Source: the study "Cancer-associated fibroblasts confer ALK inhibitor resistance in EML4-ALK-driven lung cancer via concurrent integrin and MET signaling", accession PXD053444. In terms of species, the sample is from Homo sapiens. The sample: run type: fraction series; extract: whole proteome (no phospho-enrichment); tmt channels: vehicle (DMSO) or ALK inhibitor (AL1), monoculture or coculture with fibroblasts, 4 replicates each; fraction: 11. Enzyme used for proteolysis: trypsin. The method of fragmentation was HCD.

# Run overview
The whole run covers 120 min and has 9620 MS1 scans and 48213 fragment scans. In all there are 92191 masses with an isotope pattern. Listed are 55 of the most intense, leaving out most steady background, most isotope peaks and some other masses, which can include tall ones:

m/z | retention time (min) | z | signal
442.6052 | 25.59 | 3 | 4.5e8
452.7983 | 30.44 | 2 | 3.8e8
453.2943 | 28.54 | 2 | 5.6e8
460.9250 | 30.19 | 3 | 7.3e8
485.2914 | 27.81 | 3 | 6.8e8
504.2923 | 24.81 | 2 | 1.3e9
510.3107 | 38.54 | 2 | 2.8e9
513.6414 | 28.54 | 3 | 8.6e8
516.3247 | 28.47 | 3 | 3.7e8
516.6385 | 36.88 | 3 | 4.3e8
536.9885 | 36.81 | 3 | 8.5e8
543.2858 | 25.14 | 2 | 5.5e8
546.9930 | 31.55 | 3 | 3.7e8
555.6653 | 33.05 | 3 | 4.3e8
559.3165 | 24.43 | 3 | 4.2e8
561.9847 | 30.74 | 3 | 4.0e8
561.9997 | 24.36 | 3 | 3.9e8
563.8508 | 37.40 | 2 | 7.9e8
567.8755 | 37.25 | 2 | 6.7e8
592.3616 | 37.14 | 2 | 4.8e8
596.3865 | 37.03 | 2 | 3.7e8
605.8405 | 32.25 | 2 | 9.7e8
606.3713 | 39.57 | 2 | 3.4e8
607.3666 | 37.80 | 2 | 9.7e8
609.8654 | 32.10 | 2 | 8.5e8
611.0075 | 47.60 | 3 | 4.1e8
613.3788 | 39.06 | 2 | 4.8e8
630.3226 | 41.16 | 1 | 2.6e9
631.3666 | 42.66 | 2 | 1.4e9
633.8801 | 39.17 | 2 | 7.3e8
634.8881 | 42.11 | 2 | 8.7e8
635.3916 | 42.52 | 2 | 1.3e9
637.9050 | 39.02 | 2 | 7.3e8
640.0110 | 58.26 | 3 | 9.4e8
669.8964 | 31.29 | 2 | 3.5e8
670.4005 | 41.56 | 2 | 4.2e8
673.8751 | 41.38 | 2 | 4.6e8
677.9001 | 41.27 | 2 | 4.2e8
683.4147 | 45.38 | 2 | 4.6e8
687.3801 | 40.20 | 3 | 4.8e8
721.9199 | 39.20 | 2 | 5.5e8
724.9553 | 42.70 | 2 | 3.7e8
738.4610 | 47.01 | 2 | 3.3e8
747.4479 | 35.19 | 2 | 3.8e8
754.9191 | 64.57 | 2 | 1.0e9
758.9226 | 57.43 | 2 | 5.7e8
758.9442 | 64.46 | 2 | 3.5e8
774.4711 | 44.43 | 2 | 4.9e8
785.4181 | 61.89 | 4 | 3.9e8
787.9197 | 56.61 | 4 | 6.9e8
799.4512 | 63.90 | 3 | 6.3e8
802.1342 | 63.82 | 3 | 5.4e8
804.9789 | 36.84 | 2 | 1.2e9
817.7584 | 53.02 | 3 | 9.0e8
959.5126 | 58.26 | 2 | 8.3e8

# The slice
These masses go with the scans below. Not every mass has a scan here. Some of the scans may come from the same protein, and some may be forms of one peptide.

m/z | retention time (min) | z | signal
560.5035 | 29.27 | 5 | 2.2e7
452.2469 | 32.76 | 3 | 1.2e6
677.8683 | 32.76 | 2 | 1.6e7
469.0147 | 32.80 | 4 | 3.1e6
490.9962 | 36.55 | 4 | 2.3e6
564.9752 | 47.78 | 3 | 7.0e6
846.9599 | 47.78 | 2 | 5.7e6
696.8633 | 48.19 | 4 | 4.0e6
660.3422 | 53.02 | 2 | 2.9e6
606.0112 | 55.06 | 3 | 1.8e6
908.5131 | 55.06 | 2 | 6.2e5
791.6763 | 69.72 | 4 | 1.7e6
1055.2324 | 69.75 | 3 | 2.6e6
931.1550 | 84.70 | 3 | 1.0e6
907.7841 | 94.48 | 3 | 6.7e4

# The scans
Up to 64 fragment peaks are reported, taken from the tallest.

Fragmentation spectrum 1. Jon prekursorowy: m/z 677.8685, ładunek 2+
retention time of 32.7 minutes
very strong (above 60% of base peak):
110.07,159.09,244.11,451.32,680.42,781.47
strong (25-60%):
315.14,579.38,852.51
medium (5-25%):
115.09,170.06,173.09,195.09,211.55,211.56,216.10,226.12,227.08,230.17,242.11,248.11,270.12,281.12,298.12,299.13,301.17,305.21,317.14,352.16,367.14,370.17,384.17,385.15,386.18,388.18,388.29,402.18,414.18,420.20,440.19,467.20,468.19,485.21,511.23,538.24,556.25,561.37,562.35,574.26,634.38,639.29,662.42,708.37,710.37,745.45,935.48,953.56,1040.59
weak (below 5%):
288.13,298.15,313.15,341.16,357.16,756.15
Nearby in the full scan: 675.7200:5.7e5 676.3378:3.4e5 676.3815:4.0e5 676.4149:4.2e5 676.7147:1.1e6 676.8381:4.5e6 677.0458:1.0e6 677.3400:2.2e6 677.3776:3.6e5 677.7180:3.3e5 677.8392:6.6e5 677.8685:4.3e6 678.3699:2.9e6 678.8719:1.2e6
Matched peaks:
y1: 451.32
y2: 579.38
y3: 680.42
y4: 781.47
y5: 852.51
y6: 953.56
y7: 1040.59
b2: 244.11
b3: 315.14
b4: 402.18
b6: 574.26
y2-H2O: 561.37
y2-NH3: 562.35
y3-H2O: 662.42
b4-H2O: 384.17
b5-H2O: 485.21
b6-H2O: 556.25
internal TA: 173.09
internal GAS: 216.10
internal GAST: 317.14
immonium W: 159.09
tag ion: 305.21
Best candidate: WGASTATTQK[TMTpro] (99%)
Protein: Apoptotic chromatin condensation inducer in the nucleus (ACIN1, Q9UKV3)

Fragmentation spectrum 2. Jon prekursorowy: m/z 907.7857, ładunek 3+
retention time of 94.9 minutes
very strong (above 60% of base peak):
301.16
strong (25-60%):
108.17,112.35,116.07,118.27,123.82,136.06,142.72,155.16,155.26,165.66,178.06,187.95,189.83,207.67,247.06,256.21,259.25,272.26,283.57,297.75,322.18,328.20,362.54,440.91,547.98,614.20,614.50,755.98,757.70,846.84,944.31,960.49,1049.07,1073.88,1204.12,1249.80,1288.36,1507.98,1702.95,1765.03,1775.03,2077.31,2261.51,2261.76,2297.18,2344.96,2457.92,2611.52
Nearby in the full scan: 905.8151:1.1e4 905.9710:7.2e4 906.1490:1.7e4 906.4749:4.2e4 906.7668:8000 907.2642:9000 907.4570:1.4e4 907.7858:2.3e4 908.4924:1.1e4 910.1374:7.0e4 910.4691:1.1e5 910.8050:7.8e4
Matched peaks: none made
Best candidate: no peptide assigned

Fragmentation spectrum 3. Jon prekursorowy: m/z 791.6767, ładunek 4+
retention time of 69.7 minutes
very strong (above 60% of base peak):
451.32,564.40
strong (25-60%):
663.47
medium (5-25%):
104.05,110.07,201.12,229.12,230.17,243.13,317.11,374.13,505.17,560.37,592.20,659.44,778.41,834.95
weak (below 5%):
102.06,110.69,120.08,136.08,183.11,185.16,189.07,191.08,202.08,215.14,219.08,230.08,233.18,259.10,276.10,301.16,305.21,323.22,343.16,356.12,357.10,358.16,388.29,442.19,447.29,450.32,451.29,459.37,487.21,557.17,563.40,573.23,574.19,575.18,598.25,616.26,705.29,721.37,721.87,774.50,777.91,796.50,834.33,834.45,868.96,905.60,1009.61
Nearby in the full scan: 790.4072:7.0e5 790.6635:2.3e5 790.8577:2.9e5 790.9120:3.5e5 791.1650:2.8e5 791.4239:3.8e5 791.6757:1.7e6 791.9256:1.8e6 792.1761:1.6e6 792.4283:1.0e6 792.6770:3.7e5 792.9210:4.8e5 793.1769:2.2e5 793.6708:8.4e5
Matched peaks:
y1: 451.32
y2: 564.40
y3: 663.47
y5: 905.60
b2: 447.29
b3: 560.37
b4: 659.44
b5: 796.50
b7: 1009.61
b11++: 721.37
b12++: 777.91
b13++: 834.45
y4-H2O: 774.50
b14-H2O++: 868.96
internal IS-H2O: 183.11
internal MG: 189.07
internal SM-CO: 191.08
internal IS: 201.12
internal SN: 202.08
internal IE-CO: 215.14
internal SM: 219.08
internal DL: 229.12
internal ND: 230.08
internal IE: 243.13
internal GSN: 259.10
internal SMG: 276.10
internal SND: 317.11
internal NDI: 343.16
internal DIE: 358.16
internal GSND: 374.13
immonium E: 102.06
immonium M: 104.05
immonium H: 110.07
tag ion: 305.21
b12++ M+1: 778.41
b13++ M+1: 834.95
Best candidate: [TMTpro]-AAIVHNVDSDDLISMGSNDIEVLK[TMTpro] (99%)
Protein: E3 ubiquitin-protein ligase RNF13 (RNF13, O43567)

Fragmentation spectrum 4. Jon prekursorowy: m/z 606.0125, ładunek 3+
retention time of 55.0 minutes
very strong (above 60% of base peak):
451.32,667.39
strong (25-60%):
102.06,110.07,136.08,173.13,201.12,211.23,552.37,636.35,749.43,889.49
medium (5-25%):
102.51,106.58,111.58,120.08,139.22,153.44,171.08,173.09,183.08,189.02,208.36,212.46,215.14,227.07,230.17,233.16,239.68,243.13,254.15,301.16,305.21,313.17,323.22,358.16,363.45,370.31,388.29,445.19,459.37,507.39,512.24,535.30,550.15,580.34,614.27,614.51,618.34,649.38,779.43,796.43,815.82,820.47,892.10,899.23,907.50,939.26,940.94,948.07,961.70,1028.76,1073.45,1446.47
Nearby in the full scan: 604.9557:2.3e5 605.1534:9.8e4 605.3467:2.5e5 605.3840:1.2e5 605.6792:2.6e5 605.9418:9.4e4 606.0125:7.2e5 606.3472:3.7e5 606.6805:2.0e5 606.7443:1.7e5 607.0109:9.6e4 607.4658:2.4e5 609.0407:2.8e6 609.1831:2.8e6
Matched peaks:
y1: 451.32
y2: 552.37
y3: 667.39
y4: 796.43
b2: 535.30
b3: 636.35
b4: 749.43
b5: 820.47
b6: 907.50
y3-H2O: 649.38
b3-H2O: 618.34
b6-H2O: 889.49
internal LED: 358.16
internal SLED: 445.19
immonium E: 102.06
tag ion: 305.21
Best candidate: [TMTpro]-TETLASLEDTK[TMTpro] (99%)
Protein: CAP-Gly domain-containing linker protein 1 (CLIP1, P30622)

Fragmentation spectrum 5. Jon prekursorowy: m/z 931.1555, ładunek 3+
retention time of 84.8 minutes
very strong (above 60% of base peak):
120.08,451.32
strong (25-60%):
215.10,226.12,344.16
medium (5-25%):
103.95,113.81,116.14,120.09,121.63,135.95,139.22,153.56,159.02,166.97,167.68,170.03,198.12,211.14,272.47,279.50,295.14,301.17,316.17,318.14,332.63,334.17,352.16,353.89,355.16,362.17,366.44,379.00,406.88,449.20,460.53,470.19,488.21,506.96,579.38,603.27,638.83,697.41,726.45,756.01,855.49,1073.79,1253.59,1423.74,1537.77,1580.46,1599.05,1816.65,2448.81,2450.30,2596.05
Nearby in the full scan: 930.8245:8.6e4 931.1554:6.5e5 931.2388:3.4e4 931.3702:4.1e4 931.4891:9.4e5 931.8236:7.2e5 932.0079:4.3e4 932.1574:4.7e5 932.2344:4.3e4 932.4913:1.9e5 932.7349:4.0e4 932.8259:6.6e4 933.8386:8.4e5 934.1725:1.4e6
Matched peaks:
y1: 451.32
y2: 579.38
y3: 726.45
y4: 855.49
y9: 1423.74
y10: 1537.77
b2: 215.10
b3: 362.17
b4: 449.20
b6: 603.27
b3-H2O: 344.16
b5-H2O: 488.21
a3: 334.17
internal PQ-CO: 198.12
internal PI: 211.14
internal PQ: 226.12
internal PQE: 355.16
internal PQED: 470.19
immonium F: 120.08
Best candidate: [Acetyl]-ATFSGPAGPILSLNPQEDVEFQK[TMTpro] (90%)
Protein: MKI67 FHA domain-interacting nucleolar phosphoprotein (NIFK, Q9BYG3)

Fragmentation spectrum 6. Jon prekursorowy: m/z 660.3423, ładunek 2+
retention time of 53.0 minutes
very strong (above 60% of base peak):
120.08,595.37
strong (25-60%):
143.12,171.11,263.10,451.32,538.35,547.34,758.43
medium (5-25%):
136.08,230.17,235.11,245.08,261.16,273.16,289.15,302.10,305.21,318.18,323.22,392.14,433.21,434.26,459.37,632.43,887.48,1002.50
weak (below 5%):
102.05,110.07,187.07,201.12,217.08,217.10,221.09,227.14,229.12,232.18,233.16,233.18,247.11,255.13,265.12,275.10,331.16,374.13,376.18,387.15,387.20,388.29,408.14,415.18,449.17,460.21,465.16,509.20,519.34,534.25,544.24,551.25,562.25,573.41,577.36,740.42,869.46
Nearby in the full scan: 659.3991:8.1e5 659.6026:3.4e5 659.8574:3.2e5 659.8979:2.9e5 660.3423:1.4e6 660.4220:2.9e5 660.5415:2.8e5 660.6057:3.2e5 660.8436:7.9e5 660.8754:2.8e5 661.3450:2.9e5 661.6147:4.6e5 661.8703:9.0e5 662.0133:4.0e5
Matched peaks:
y1: 451.32
y2: 538.35
y3: 595.37
y4: 758.43
y5: 887.48
y6: 1002.50
b2: 171.11
b3: 318.18
b4: 433.21
b5: 562.25
y3-H2O: 577.36
y4-H2O: 740.42
y5-H2O: 869.46
b5-H2O: 544.24
a2: 143.12
a5: 534.25
internal DE-CO: 217.08
internal YG: 221.09
internal LF-CO: 233.16
internal FD-CO: 235.11
internal DE: 245.08
internal LF: 261.16
internal FD: 263.10
internal FDE-H2O: 374.13
internal LFD: 376.18
internal FDE: 392.14
internal DEY: 408.14
internal DEYG: 465.16
immonium E: 102.05
immonium F: 120.08
immonium Y: 136.08
tag ion: 305.21
Best candidate: GLFDEYGSK[TMTpro] (99%)
Protein: Endoplasmin (HSP90B1, P14625) (or a close relative)

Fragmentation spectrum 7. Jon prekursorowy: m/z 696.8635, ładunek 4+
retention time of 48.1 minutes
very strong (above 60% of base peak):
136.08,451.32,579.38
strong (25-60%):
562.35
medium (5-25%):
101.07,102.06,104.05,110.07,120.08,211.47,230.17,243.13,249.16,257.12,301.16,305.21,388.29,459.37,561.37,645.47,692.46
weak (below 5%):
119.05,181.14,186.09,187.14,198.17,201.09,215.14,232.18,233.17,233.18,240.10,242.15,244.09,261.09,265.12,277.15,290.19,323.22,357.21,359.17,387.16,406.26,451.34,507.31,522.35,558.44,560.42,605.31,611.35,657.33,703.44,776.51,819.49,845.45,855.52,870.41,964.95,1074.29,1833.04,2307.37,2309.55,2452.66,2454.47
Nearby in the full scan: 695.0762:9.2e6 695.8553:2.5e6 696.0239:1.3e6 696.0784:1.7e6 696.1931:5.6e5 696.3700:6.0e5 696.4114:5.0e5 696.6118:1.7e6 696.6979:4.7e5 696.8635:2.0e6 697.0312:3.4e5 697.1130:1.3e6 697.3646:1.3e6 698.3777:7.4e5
Matched peaks:
y1: 451.32
y2: 579.38
y2++: 290.19
y3: 692.46
y4: 855.52
b13++: 964.95
y2-H2O: 561.37
y2-NH3: 562.35
internal LE-CO: 215.14
internal LQ: 242.15
internal LE: 243.13
internal YL-CO: 249.16
internal EM: 261.09
internal YL: 277.15
immonium Q: 101.07
immonium E: 102.06
immonium M: 104.05
immonium Y: 136.08
tag ion: 305.21
Best candidate: [TMTpro]-SSNRERYDNLEMEYLQK[TMTpro] as its M+1 isotope (80%)
Protein: Nuclear pore complex protein Nup133 (NUP133, Q8WUM0), if the peptide is right

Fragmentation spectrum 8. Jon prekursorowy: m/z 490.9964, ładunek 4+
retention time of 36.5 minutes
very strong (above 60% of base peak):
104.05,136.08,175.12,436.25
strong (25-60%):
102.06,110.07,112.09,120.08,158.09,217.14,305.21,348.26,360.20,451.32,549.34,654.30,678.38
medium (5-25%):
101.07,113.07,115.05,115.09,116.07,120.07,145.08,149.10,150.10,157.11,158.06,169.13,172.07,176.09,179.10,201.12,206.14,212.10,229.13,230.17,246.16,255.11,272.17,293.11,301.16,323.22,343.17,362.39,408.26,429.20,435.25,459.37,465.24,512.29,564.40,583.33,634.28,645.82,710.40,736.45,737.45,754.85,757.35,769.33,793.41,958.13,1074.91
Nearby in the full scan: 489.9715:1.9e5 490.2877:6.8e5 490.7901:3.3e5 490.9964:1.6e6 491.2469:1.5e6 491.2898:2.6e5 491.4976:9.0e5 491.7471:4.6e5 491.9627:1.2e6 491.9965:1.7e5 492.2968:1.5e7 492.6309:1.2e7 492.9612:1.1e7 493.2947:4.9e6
Matched peaks:
y1: 175.12
y2: 246.16
y3: 360.20
y5: 654.30
y6: 769.33
b1: 436.25
b2: 549.34
b3: 678.38
b4: 793.41
y1-H2O: 157.11
y1-NH3: 158.09
y2-NH3: 229.13
y3-NH3: 343.17
y12-NH3++: 754.85
b8-NH3++: 645.82
a1: 408.26
immonium E: 102.06
immonium M: 104.05
immonium R-NH3: 112.09
immonium Y: 136.08
tag ion: 305.21
Best candidate: [TMTpro]-MIEDRSRDYMNAR (99%)
Protein: Cleavage stimulation factor subunit 3 (CSTF3, Q12996)

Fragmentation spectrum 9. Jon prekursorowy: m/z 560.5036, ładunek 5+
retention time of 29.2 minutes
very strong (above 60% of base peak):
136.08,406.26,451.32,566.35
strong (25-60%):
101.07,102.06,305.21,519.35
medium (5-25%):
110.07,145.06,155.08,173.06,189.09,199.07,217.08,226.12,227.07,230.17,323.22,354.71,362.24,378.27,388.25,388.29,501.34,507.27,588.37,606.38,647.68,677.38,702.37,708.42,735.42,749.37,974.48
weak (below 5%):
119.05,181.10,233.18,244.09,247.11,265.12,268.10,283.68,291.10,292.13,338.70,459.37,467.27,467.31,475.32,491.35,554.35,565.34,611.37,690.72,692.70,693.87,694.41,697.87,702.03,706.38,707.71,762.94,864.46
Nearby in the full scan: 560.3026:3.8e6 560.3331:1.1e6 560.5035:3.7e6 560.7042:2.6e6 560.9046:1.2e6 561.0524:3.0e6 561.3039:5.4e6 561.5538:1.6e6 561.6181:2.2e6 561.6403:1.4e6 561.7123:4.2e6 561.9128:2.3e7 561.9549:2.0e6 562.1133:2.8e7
Matched peaks:
y1: 451.32
y2: 566.35
y2++: 283.68
y3: 694.41
y9++: 706.38
b1: 406.26
b2: 519.35
b3: 606.38
b4: 735.42
b5: 864.46
b9++: 693.87
b14+++: 647.68
b15+++: 702.03
y3-NH3: 677.38
y3-H2O++: 338.70
y9-NH3++: 697.87
b2-H2O: 501.34
b3-H2O: 588.37
a1: 378.27
a2: 491.35
internal SE-CO: 189.09
internal SE-H2O: 199.07
internal SE: 217.08
internal QD: 244.09
internal QY: 292.13
immonium Q: 101.07
immonium E: 102.06
immonium H: 110.07
immonium Y: 136.08
tag ion: 305.21
b15+++ M+1: 702.37
Best candidate: [TMTpro]-TLSEETRQHQARAQYQDK[TMTpro] as its M+1 isotope (99%)
Protein: ATPase family AAA domain-containing protein 3A (ATAD3A, Q9NVI7) (or a close relative)

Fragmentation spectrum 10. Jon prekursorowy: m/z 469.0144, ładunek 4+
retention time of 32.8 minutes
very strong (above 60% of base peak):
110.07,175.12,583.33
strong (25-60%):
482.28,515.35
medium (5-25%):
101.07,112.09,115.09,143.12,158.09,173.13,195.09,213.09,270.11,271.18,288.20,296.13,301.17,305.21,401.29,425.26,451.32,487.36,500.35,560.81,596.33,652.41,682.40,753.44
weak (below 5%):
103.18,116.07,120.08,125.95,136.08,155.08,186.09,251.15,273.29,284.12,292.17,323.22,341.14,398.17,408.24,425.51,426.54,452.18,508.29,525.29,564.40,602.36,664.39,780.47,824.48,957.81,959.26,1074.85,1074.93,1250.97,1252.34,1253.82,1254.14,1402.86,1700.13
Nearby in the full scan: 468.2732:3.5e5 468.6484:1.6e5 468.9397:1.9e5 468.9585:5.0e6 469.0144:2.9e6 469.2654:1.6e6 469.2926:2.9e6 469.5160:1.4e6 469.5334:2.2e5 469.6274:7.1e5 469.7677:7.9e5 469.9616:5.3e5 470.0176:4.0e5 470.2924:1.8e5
Matched peaks:
y1: 175.12
y2: 288.20
y3: 425.26
y4: 482.28
y5: 583.33
y5++: 292.17
y6: 682.40
y7: 753.44
y8: 824.48
b2: 515.35
b3: 652.41
b4: 780.47
b7++: 525.29
b8++: 560.81
b9++: 596.33
y1-NH3: 158.09
y2-NH3: 271.18
y3-NH3: 408.24
y6-H2O: 664.39
a2: 487.36
internal GP: 155.08
internal QG: 186.09
internal GH: 195.09
internal PD: 213.09
internal IH: 251.15
internal GPD: 270.11
internal PDA: 284.12
internal TGH: 296.13
internal GPDA: 341.14
internal QGPD: 398.17
immonium Q: 101.07
immonium H: 110.07
immonium R-NH3: 112.09
tag ion: 305.21
Best candidate: [TMTpro]-PIHQGPDAAVTGHIR (99%)
Protein: Coatomer subunit beta (COPB1, P53618)

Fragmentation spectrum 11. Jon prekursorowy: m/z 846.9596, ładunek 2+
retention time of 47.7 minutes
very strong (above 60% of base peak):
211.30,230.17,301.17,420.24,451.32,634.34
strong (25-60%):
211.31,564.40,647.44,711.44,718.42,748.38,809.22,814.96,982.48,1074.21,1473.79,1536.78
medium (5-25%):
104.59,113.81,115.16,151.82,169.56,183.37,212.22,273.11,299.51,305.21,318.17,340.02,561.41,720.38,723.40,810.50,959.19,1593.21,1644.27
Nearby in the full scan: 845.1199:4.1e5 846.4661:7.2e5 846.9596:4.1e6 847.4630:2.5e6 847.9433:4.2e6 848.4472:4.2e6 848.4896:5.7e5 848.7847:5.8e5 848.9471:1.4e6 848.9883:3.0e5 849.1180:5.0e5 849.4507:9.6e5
Matched peaks:
y1: 451.32
y2: 564.40
y3: 711.44
b1: 420.24
b3: 634.34
b4: 748.38
b6: 982.48
y3-CH4SO: 647.44
y4-CH4SO: 810.50
a4: 720.38
parent-CH4SO++: 814.96
tag ion: 305.21
Best candidate: [TMTpro]-DVDNAYM[Oxidation]IK[TMTpro] (99%)
Protein: Keratin, type II cytoskeletal 2 epidermal (KRT2, P35908) (or a close relative), a common contaminant

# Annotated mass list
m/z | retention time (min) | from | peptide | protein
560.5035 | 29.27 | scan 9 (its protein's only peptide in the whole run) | [TMTpro]-TLSEETRQHQARAQYQDK[TMTpro] as its M+1 isotope | ATAD3A (or a close relative) (rests on one peptide)
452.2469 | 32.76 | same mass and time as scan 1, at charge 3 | WGASTATTQK[TMTpro] | ACIN1
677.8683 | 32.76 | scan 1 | WGASTATTQK[TMTpro] | ACIN1
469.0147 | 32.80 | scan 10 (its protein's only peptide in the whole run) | [TMTpro]-PIHQGPDAAVTGHIR | COPB1 (rests on one peptide)
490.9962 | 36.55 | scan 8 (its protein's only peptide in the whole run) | [TMTpro]-MIEDRSRDYMNAR | CSTF3 (rests on one peptide)
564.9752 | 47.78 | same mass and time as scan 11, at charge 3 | [TMTpro]-DVDNAYM[Oxidation]IK[TMTpro] | KRT2 (or a close relative), a contaminant
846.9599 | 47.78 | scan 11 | [TMTpro]-DVDNAYM[Oxidation]IK[TMTpro] | KRT2 (or a close relative), a contaminant
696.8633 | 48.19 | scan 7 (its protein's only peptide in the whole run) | [TMTpro]-SSNRERYDNLEMEYLQK[TMTpro] as its M+1 isotope (uncertain) | NUP133, if the peptide is right (rests on one peptide)
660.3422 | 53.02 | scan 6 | GLFDEYGSK[TMTpro] | HSP90B1 (or a close relative)
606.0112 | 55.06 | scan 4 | [TMTpro]-TETLASLEDTK[TMTpro] | CLIP1
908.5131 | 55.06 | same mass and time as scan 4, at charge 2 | [TMTpro]-TETLASLEDTK[TMTpro] | CLIP1
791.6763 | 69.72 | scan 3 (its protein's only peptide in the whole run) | [TMTpro]-AAIVHNVDSDDLISMGSNDIEVLK[TMTpro] | RNF13 (rests on one peptide)
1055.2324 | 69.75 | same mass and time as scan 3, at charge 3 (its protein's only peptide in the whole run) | [TMTpro]-AAIVHNVDSDDLISMGSNDIEVLK[TMTpro] | RNF13 (rests on one peptide)
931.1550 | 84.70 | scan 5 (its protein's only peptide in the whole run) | [Acetyl]-ATFSGPAGPILSLNPQEDVEFQK[TMTpro] | NIFK (rests on one peptide)
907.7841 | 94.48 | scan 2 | unknown | -